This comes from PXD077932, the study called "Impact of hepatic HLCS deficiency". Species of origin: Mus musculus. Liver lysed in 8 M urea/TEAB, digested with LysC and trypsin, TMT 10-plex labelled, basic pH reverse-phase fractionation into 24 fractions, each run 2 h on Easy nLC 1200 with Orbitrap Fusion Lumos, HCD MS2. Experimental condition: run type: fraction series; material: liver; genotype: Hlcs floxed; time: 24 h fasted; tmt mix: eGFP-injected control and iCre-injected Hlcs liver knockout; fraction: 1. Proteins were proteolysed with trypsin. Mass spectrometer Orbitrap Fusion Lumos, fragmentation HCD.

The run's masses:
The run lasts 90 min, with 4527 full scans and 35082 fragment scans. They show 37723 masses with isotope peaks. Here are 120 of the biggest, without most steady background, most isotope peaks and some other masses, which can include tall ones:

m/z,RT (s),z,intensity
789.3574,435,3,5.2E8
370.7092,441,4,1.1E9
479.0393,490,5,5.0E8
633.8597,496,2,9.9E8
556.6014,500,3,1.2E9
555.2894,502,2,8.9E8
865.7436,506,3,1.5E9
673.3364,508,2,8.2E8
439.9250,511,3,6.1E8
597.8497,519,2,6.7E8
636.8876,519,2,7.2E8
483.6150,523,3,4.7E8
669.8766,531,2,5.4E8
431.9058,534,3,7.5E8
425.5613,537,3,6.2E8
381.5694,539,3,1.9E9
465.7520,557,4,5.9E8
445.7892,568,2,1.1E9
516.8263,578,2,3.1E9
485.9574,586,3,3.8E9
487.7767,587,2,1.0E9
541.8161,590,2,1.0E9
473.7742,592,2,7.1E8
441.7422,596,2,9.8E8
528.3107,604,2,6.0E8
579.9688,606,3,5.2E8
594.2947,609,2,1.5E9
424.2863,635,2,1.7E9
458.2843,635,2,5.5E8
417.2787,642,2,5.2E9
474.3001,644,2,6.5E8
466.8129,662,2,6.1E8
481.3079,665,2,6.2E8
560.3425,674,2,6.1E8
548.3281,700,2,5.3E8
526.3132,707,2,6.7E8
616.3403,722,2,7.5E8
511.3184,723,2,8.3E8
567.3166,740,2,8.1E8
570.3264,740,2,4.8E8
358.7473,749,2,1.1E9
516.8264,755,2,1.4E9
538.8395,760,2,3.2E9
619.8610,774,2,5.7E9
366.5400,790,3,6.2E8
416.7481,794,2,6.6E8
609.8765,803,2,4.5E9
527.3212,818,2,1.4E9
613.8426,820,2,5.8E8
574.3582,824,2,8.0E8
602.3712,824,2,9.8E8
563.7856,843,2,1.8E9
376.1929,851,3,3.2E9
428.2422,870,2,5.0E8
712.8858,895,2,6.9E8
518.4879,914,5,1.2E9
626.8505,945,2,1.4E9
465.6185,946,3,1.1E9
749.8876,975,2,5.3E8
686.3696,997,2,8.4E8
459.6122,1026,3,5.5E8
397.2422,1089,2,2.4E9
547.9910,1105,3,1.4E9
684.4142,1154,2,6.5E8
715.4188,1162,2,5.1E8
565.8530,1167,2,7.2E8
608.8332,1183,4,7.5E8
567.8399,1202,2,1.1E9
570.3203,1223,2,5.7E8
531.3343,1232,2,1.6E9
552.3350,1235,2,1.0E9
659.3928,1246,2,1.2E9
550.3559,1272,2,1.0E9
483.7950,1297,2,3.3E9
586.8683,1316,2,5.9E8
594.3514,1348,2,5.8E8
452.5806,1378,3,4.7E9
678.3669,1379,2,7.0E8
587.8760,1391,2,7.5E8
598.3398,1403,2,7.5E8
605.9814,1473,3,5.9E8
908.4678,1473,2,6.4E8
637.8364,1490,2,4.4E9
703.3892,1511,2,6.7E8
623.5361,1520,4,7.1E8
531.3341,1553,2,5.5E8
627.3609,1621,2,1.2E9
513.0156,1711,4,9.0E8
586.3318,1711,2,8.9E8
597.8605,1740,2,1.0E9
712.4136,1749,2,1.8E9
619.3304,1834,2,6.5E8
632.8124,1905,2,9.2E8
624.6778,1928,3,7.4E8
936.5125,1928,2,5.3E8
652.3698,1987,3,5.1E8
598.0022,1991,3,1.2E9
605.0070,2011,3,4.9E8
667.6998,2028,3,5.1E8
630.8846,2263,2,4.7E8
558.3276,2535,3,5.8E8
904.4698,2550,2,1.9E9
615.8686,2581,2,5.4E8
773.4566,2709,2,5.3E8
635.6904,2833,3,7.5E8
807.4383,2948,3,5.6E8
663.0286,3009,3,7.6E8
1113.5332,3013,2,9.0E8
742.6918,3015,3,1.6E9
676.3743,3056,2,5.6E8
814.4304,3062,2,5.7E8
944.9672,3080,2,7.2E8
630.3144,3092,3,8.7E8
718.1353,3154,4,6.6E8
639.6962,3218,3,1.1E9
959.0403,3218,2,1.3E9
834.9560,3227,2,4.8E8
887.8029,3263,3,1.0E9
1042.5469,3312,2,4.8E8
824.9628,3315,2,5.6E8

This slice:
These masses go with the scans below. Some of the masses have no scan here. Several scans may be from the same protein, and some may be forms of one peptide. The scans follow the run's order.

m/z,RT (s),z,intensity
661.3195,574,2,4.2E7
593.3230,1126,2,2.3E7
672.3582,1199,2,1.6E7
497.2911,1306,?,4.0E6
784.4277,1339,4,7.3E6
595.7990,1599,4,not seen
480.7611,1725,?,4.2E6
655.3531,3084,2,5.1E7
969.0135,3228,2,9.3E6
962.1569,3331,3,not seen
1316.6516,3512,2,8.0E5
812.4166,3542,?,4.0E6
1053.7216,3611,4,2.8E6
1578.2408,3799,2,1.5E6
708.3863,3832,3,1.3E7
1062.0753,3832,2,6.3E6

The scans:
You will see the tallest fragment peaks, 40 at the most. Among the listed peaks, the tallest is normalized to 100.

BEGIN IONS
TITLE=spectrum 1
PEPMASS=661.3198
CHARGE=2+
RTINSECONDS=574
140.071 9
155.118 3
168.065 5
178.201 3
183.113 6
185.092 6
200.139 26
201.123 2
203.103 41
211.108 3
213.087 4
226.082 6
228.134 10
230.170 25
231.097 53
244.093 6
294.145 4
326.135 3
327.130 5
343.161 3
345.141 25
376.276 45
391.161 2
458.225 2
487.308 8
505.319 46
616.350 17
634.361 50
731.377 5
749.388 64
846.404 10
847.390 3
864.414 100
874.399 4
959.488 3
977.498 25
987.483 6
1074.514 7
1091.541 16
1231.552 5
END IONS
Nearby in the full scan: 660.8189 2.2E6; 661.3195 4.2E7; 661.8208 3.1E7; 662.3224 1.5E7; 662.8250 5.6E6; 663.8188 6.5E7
Ions assigned: 864.414 -> y5+, 749.388 -> y4+, 231.097 -> b2+, 634.361 -> y3+, 505.319 -> y2+, 376.276 -> y1+, 203.103 -> a2+, 200.139 -> internal NL-CO, 230.170 -> intact tag, 977.498 -> y6+, 345.141 -> b3+, 616.350 -> y3-H2O+, 1091.541 -> y7+, 846.404 -> y5-H2O+, 228.134 -> internal NL, 487.308 -> y2-H2O+, 1074.514 -> y7-NH3+, 244.093 -> internal EN, 226.082 -> internal EN-H2O, 731.377 -> y4-H2O+, 327.130 -> b3-H2O+, 213.087 -> b2-H2O+, 847.390 -> y5-NH3+, 343.161 -> internal NLD, 959.488 -> y6-H2O+, 458.225 -> b4+
Peptide: TENLDDEEK(tmt), 99%
Protein: Plastin-2 (Lcp1, Q61233)

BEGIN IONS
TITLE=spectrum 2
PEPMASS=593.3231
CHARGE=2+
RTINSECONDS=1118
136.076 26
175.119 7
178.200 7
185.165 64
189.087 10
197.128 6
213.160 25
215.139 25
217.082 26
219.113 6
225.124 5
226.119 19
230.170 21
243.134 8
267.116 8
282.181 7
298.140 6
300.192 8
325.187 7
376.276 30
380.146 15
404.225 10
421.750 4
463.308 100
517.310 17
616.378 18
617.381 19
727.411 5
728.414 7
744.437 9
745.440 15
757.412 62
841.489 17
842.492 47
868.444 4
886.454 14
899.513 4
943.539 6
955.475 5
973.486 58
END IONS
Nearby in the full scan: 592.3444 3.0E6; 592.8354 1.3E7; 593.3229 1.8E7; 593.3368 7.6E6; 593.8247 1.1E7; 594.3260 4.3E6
Ions assigned: 463.308 -> y2+, 185.165 -> a2+, 757.412 -> y4+, 973.486 -> y6+, 376.276 -> y1+, 217.082 -> internal SE, 136.076 -> Imm-Y, 213.160 -> b2+, 230.170 -> intact tag, 380.146 -> internal SEY, 886.454 -> y5+, 189.087 -> internal SE-CO, 300.192 -> b3+, 282.181 -> b3-H2O+, 955.475 -> y6-H2O+, 868.444 -> y5-H2O+
Peptide: LVSEYMSK(tmt), 99%
Protein: Alcohol dehydrogenase class-3 (Adh5, P28474)

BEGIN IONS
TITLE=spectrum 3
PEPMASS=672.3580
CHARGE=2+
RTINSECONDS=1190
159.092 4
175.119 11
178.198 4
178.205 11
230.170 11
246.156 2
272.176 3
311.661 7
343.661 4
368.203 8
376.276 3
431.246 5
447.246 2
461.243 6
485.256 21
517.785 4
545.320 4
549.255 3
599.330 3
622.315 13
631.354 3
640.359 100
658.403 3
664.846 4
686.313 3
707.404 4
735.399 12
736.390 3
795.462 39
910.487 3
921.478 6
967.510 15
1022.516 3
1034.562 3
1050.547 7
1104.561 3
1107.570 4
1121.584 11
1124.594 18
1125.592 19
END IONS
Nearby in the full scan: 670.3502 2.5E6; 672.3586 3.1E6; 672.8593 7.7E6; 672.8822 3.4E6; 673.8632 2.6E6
Ions assigned: 640.359 -> precursor-CH4SO++, 795.462 -> y6+, 485.256 -> b3-CH4SO+, 967.510 -> y8+, 622.315 -> b4-CH4SO+, 735.399 -> b5-CH4SO+, 175.119 -> y1+, 230.170 -> intact tag, 921.478 -> b6-CH4SO+, 159.092 -> Imm-W, 343.661 -> b4++, 545.320 -> y4+, 686.313 -> b4+, 658.403 -> y5+, 1034.562 -> b7-CH4SO+, 549.255 -> b3+, 910.487 -> y7+, 246.156 -> y2+
Peptide: (tmt)-M(ox)GDHLWIAR, 99%
Protein: Glutamine synthetase (Glul, P15105)

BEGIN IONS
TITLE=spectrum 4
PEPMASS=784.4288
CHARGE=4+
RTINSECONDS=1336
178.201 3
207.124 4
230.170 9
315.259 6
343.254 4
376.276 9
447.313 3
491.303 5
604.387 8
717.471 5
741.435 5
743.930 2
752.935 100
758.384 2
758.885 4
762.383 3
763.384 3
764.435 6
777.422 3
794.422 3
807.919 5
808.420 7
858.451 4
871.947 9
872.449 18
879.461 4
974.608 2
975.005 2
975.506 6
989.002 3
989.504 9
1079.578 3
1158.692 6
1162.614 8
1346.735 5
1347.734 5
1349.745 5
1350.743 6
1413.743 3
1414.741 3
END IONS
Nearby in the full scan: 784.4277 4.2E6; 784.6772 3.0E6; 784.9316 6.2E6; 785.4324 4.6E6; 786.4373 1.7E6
Ions assigned: 872.449 -> b15++ isotope, 871.947 -> b15++, 376.276 -> y1+, 230.170 -> intact tag, 604.387 -> y3+, 808.420 -> b14++ isotope, 1158.692 -> y9+, 807.919 -> b14++, 717.471 -> y4+, 491.303 -> y2+, 758.885 -> b13++ isotope, 989.002 -> b17++, 762.383 -> b6+, 758.384 -> b13++, 974.608 -> y7+
Peptide: (tmt)-TSASGEEANSRPVVQPHPSGSLIIDK(tmt), 90%
Protein: PDZ and LIM domain protein 1 (Pdlim1, O70400)

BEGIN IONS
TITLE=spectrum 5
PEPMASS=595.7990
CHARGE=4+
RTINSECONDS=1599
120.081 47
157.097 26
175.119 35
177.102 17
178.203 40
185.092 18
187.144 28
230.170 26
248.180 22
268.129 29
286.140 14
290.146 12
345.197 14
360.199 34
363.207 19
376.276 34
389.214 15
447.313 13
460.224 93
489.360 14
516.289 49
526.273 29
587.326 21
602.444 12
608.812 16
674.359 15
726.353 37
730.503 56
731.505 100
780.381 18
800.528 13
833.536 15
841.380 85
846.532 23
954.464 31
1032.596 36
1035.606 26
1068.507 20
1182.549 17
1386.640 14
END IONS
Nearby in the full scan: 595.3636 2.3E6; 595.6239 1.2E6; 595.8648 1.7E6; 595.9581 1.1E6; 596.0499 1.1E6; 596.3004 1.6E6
Ions assigned: 516.289 -> y5+, 120.081 -> Imm-F, 175.119 -> y1+, 360.199 -> y3+, 230.170 -> intact tag, 587.326 -> y6+, 780.381 -> b12++, 608.812 -> b9++, 674.359 -> y7+
Peptide: (tmt)-LTGFHETSNIN(deam)DFSAGVANR, 70% / (tmt)-LTGFHETSN(deam)INDFSAGVANR, 10%
These differ only in where the modification sits.
Protein: Glutamine synthetase (Glul, P15105)

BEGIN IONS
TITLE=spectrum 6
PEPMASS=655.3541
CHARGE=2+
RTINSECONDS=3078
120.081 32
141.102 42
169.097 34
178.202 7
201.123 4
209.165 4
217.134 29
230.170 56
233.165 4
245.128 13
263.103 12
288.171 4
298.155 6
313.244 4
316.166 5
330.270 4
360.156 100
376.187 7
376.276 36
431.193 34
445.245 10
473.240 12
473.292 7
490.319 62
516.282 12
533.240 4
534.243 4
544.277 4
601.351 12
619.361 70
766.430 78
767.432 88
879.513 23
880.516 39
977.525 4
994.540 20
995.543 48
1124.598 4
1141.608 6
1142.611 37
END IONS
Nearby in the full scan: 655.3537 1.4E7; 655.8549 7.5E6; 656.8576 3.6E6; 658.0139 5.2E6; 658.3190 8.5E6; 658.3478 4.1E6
Ions assigned: 360.156 -> internal PFD, 766.430 -> y4+, 619.361 -> y3+, 490.319 -> y2+, 230.170 -> intact tag, 141.102 -> a2+, 376.276 -> y1+, 431.193 -> b4+, 169.097 -> b2+, 120.081 -> Imm-F, 217.134 -> internal PF-CO, 879.513 -> y5+, 994.540 -> y6+, 245.128 -> internal PF, 601.351 -> y3-H2O+, 516.282 -> a5+, 263.103 -> internal FD, 473.240 -> internal PFDL, 473.292 -> y2-NH3+, 376.187 -> internal FDL, 298.155 -> b3-H2O+, 1141.608 -> y7+, 316.166 -> b3+, 288.171 -> a3+, 544.277 -> b5+
Peptide: APFDLFENK(tmt), 99%
Protein: Heat shock protein HSP 90-beta (Hsp90ab1, P11499)

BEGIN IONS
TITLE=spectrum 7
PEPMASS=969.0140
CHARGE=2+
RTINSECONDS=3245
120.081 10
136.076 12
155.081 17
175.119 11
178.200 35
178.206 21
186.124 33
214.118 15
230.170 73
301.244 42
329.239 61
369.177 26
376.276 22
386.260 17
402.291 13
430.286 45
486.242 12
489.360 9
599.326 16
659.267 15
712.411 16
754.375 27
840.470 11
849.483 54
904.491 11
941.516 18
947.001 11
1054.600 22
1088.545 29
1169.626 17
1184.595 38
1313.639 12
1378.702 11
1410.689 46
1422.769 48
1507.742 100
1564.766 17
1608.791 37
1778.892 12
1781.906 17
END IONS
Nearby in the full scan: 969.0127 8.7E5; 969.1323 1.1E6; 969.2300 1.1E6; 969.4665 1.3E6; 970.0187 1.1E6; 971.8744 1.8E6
Ions assigned: 1507.742 -> y13+, 230.170 -> intact tag, 329.239 -> b1+, 849.483 -> y7+, 1410.689 -> y12+, 430.286 -> b2+, 301.244 -> a1+, 1184.595 -> y10+, 1608.791 -> y14+, 1088.545 -> b8+, 754.375 -> y13++, 659.267 -> internal PPEGYD, 402.291 -> a2+, 136.076 -> Imm-Y, 1313.639 -> y11+, 120.081 -> Imm-F
Peptide: (tmt)-VTPPEGYDVVTVFRE, 90%
Protein: PDZ and LIM domain protein 1 (Pdlim1, O70400)

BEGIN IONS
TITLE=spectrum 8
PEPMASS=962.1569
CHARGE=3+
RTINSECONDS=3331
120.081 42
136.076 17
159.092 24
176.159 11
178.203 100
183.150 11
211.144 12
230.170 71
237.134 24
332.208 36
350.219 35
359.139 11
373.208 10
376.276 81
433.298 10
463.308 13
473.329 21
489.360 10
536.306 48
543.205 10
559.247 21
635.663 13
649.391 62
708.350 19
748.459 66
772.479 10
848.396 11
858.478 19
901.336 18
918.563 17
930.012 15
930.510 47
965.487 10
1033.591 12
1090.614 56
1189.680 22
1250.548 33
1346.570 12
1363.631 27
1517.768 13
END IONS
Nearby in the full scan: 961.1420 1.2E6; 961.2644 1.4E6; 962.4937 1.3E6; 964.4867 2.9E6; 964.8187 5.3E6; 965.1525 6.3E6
Ions assigned: 376.276 -> y1+, 230.170 -> intact tag, 748.459 -> y4+, 649.391 -> y3+, 1090.614 -> y8+, 536.306 -> y2+, 120.081 -> Imm-F, 332.208 -> b3-H2O+, 350.219 -> b3+, 1250.548 -> b11+, 1363.631 -> b12+, 237.134 -> b2+, 1189.680 -> y9+, 708.350 -> b6+, 918.563 -> y6+, 1033.591 -> y7+, 211.144 -> internal IP, 183.150 -> internal IP-CO, 848.396 -> b15++, 359.139 -> internal PM(ox)N, 543.205 -> internal PNTDD
Peptide: HVIPM(ox)NPNTDDLFNAVGDGIVLC(cam)K(tmt), 95%
Protein: Plastin-2 (Lcp1, Q61233)

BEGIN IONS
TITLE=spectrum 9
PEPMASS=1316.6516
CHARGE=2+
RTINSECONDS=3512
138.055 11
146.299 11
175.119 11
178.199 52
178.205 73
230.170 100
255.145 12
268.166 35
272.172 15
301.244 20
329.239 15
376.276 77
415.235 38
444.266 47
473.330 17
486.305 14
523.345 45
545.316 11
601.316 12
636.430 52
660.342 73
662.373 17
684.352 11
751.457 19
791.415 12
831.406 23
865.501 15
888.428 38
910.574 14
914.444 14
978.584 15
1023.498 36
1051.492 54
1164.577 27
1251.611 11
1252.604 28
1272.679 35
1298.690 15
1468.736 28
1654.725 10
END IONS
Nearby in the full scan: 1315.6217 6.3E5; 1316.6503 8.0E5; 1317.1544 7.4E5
Ions assigned: 230.170 -> intact tag, 376.276 -> y1+, 660.342 -> b4+, 1051.492 -> b8+, 636.430 -> y3+, 444.266 -> b2+, 523.345 -> y2+, 888.428 -> b7+, 1023.498 -> a8+, 1468.736 -> y10+, 1164.577 -> b9+, 831.406 -> b6+, 301.244 -> a1+, 751.457 -> y4+, 865.501 -> y5+, 329.239 -> b1+, 978.584 -> y6+, 791.415 -> y11++, 1251.611 -> b10+, 545.316 -> b3+, 1654.725 -> b13+
Peptide: (tmt)-VDTDGNGYISC(cam)NELNDLFK(tmt), 99%
Protein: Plastin-2 (Lcp1, Q61233)

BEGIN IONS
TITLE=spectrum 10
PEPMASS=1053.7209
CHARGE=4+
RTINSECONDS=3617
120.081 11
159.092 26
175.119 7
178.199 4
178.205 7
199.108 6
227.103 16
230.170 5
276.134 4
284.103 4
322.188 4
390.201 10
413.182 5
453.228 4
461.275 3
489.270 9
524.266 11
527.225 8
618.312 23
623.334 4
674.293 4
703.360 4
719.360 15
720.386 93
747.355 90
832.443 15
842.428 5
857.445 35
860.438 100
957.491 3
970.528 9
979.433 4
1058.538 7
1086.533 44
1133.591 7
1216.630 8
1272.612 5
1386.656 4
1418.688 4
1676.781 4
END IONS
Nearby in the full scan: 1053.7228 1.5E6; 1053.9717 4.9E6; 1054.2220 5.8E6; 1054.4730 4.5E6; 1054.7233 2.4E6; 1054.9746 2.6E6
Ions assigned: 860.438 -> b5+, 720.386 -> y6+, 747.355 -> b4+, 1086.533 -> b7+, 857.445 -> y7+, 159.092 -> Imm-W, 618.312 -> b3+, 227.103 -> internal PE, 719.360 -> a4+, 832.443 -> a5+, 120.081 -> Imm-F, 524.266 -> y4+, 390.201 -> b1+, 970.528 -> y8+, 489.270 -> b2+, 1216.630 -> y10-CH4SO+, 527.225 -> internal PEWN, 1058.538 -> a7+, 1133.591 -> y9+, 175.119 -> y1+, 199.108 -> internal PE-CO, 1272.612 -> b8+, 413.182 -> internal PEW, 842.428 -> b5-H2O+, 230.170 -> intact tag, 453.228 -> y3+, 623.334 -> y5+, 1386.656 -> b9+, 1676.781 -> y15-CH4SO+, 322.188 -> y2+, 1418.688 -> y12-CH4SO+, 276.134 -> internal FQ, 703.360 -> y6-NH3+, 674.293 -> internal PEWNF, 461.275 -> a2+, 957.491 -> b6+
Peptide: (tmt)-C(cam)VEELPEWNFDGSSTFQSEGSNSDM(ox)YLHPVAMFR, 99%
Protein: Glutamine synthetase (Glul, P15105)

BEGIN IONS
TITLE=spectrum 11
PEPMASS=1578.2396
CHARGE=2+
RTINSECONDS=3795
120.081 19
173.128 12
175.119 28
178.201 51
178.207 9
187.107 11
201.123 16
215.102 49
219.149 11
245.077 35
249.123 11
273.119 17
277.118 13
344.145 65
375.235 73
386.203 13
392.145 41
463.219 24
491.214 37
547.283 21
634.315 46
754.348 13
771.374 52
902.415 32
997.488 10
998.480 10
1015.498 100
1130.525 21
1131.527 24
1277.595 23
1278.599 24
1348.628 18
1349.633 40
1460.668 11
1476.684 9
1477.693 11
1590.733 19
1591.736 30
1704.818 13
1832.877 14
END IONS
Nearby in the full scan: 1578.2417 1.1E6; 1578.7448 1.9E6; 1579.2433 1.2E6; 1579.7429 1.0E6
Ions assigned: 1015.498 -> y9+, 375.235 -> y3+, 344.145 -> b3+, 771.374 -> y7+, 215.102 -> b2+, 634.315 -> y6+, 392.145 -> internal DEF, 491.214 -> b4+, 245.077 -> internal DE, 902.415 -> y8+, 1591.736 -> y14+ isotope, 175.119 -> y1+, 463.219 -> a4+, 1278.599 -> y11+ isotope, 1131.527 -> y10+ isotope, 1277.595 -> y11+, 1130.525 -> y10+, 547.283 -> y5+, 1590.733 -> y14+, 120.081 -> Imm-F, 1348.628 -> y12+, 273.119 -> internal TGN, 201.123 -> internal VT, 386.203 -> internal TGNL, 277.118 -> internal EF, 754.348 -> y7-NH3+, 173.128 -> internal VT-CO, 187.107 -> a2+, 1477.693 -> y13+ isotope, 249.123 -> internal EF-CO, 998.480 -> y9-NH3+, 997.488 -> y9-H2O+, 1476.684 -> y13+
Peptide: VDEFVTGNLSFDQINQAFDLMHSGDSIR, 99%
Protein: Alcohol dehydrogenase class-3 (Adh5, P28474)

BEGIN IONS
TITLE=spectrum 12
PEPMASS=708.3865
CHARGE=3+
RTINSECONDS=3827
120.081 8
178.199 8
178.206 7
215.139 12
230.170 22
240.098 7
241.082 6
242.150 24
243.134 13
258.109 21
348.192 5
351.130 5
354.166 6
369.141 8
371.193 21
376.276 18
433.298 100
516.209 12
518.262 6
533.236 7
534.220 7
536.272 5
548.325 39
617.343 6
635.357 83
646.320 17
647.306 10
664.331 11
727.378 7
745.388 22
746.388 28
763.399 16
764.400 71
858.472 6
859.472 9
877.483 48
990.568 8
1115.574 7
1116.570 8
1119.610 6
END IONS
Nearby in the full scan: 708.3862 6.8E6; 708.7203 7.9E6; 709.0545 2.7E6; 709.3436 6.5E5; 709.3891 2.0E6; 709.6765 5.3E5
Ions assigned: 433.298 -> y2+, 635.357 -> y4+, 764.400 -> y5+, 877.483 -> y6+, 548.325 -> y3+, 746.388 -> y5-H2O+, 242.150 -> internal LQ, 230.170 -> intact tag, 745.388 -> b7-H2O+, 371.193 -> internal LQE, 258.109 -> internal QE, 376.276 -> y1+, 646.320 -> b6-H2O+, 763.399 -> b7+, 243.134 -> internal EI, 215.139 -> internal EI-CO, 664.331 -> b6+, 647.306 -> b6-NH3+, 990.568 -> y7+, 1116.570 -> b10-H2O+ isotope, 120.081 -> Imm-F, 533.236 -> b5-H2O+, 240.098 -> internal QE-H2O, 1115.574 -> b10-H2O+, 534.220 -> b5-NH3+, 858.472 -> b8-H2O+, 617.343 -> y4-H2O+, 1119.610 -> y8+, 348.192 -> internal SFL
Peptide: QSTSFLVLQEILESDGK(tmt), 99%
Protein: PDZ and LIM domain protein 1 (Pdlim1, O70400)

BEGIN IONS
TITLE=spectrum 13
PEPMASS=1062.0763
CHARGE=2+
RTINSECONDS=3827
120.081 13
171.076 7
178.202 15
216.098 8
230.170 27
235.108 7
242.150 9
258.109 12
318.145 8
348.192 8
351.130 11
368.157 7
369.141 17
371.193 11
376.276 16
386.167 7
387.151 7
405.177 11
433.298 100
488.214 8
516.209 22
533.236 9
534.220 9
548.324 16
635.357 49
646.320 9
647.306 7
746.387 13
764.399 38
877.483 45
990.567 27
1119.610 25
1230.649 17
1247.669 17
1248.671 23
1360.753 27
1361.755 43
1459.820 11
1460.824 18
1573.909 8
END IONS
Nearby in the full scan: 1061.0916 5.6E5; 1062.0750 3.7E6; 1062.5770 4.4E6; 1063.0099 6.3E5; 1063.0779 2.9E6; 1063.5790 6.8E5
Same neutral mass as scan 12, at another charge and at about the same time. Shared peaks include scan 12's y1+, y2+, y3+, y4+, y5+, y6+, y7+ and y8+.
Ions assigned: 433.298 -> y2+, 635.357 -> y4+, 877.483 -> y6+, 1361.755 -> y10+ isotope, 764.399 -> y5+, 990.567 -> y7+, 230.170 -> intact tag, 1360.753 -> y10+, 1119.610 -> y8+, 1248.671 -> y9+ isotope, 1460.824 -> y11+ isotope, 1247.669 -> y9+, 1230.649 -> y9-NH3+, 548.324 -> y3+, 376.276 -> y1+, 746.387 -> y5-H2O+, 120.081 -> Imm-F, 258.109 -> internal QE, 371.193 -> internal LQE, 1459.820 -> y11+, 533.236 -> b5-H2O+, 646.320 -> b6-H2O+, 242.150 -> internal LQ, 534.220 -> b5-NH3+, 348.192 -> internal SFL, 216.098 -> b2+, 235.108 -> internal SF, 386.167 -> b4-H2O+, 647.306 -> b6-NH3+, 387.151 -> b4-NH3+
Peptide: QSTSFLVLQEILESDGK(tmt), 99%
Protein: PDZ and LIM domain protein 1 (Pdlim1, O70400)

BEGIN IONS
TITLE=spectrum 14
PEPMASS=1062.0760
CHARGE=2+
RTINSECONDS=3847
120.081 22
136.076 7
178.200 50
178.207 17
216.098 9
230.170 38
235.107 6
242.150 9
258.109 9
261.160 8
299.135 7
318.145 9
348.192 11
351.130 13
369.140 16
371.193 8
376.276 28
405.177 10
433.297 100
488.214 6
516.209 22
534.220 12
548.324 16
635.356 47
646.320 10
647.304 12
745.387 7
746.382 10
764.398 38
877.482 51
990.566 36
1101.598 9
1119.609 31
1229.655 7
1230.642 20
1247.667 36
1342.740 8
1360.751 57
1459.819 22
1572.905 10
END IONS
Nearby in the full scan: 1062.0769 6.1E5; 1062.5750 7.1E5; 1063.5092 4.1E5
Same neutral mass as scan 12, at another charge and at about the same time. The peaks in common include scan 12's y1+, y2+, y3+, y4+, y5+, y6+, y7+ and y8+.
Ions assigned: 433.297 -> y2+, 1360.751 -> y10+, 877.482 -> y6+, 635.356 -> y4+, 230.170 -> intact tag, 764.398 -> y5+, 990.566 -> y7+, 1247.667 -> y9+, 1119.609 -> y8+, 376.276 -> y1+, 120.081 -> Imm-F, 1459.819 -> y11+, 1230.642 -> y9-NH3+, 548.324 -> y3+, 647.304 -> b6-NH3+, 534.220 -> b5-NH3+, 348.192 -> internal SFL, 646.320 -> b6-H2O+, 1572.905 -> y12+, 258.109 -> internal QE, 1101.598 -> y8-H2O+, 242.150 -> internal LQ, 216.098 -> b2+, 371.193 -> internal LQE, 261.160 -> internal FL, 745.387 -> b7-H2O+, 299.135 -> b3-H2O+, 235.107 -> internal SF
Peptide: QSTSFLVLQEILESDGK(tmt), 99%
Protein: PDZ and LIM domain protein 1 (Pdlim1, O70400)

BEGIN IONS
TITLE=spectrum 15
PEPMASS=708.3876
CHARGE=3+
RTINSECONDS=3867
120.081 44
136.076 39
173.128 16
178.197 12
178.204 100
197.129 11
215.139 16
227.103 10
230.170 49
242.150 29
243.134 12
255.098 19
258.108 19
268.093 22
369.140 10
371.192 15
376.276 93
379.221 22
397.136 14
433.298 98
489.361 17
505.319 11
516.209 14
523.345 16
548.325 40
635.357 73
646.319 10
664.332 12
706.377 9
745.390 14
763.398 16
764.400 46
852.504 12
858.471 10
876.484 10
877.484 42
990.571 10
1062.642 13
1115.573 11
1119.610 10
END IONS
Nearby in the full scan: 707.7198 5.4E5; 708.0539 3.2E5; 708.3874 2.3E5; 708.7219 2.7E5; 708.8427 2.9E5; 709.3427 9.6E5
Same neutral mass as scan 13, in a different charge state. Recurring here: scan 13's y1+, y2+, y3+, y4+, y5+, y6+, y7+ and y8+.
Ions assigned: 433.298 -> y2+, 376.276 -> y1+, 635.357 -> y4+, 230.170 -> intact tag, 764.400 -> y5+, 120.081 -> Imm-F, 877.484 -> y6+, 548.325 -> y3+, 242.150 -> internal LQ, 258.108 -> internal QE, 215.139 -> internal EI-CO, 763.398 -> b7+, 371.192 -> internal LQE, 745.390 -> b7-H2O+, 664.332 -> b6+, 243.134 -> internal EI, 1115.573 -> b10-H2O+, 876.484 -> b8+, 990.571 -> y7+, 646.319 -> b6-H2O+, 858.471 -> b8-H2O+, 1119.610 -> y8+
Peptide: QSTSFLVLQEILESDGK(tmt), 99%
Protein: PDZ and LIM domain protein 1 (Pdlim1, O70400)

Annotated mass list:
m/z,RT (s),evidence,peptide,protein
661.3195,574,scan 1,TENLDDEEK(tmt),Lcp1
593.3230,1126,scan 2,LVSEYMSK(tmt),Adh5
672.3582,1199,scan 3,(tmt)-M(ox)GDHLWIAR,Glul
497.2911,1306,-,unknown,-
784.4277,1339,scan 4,(tmt)-TSASGEEANSRPVVQPHPSGSLIIDK(tmt),Pdlim1
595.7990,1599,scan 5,(tmt)-LTGFHETSNIN(deam)DFSAGVANR (site uncertain),Glul
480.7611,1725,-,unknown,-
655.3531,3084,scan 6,APFDLFENK(tmt),Hsp90ab1
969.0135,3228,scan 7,(tmt)-VTPPEGYDVVTVFRE,Pdlim1
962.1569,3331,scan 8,HVIPM(ox)NPNTDDLFNAVGDGIVLC(cam)K(tmt),Lcp1
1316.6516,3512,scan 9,(tmt)-VDTDGNGYISC(cam)NELNDLFK(tmt),Lcp1
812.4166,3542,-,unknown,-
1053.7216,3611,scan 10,(tmt)-C(cam)VEELPEWNFDGSSTFQSEGSNSDM(ox)YLHPVAMFR,Glul
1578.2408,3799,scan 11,VDEFVTGNLSFDQINQAFDLMHSGDSIR,Adh5
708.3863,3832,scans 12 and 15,QSTSFLVLQEILESDGK(tmt),Pdlim1
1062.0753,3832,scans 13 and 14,QSTSFLVLQEILESDGK(tmt),Pdlim1

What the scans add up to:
- Scans 1, 8 and 9: 3 peptides of Plastin-2 (Lcp1, Q61233). These scans cover residues 21-39, 142-165 and 571-579 of its 627 residues.
- Scans 2 and 11: 2 peptides of Alcohol dehydrogenase class-3 (Adh5, P28474). These scans cover residues 331-338 and 342-369 of its 374 residues.
- Scans 3, 5 and 10: 3 peptides of Glutamine synthetase (Glul, P15105). These scans cover residues 53-86, 214-222 and 300-319 of its 373 residues.
- Scans 4, 7, 12, 13, 14 and 15: 3 peptides of PDZ and LIM domain protein 1 (Pdlim1, O70400). These scans cover residues 165-190, 210-226 and 313-327 of its 327 residues.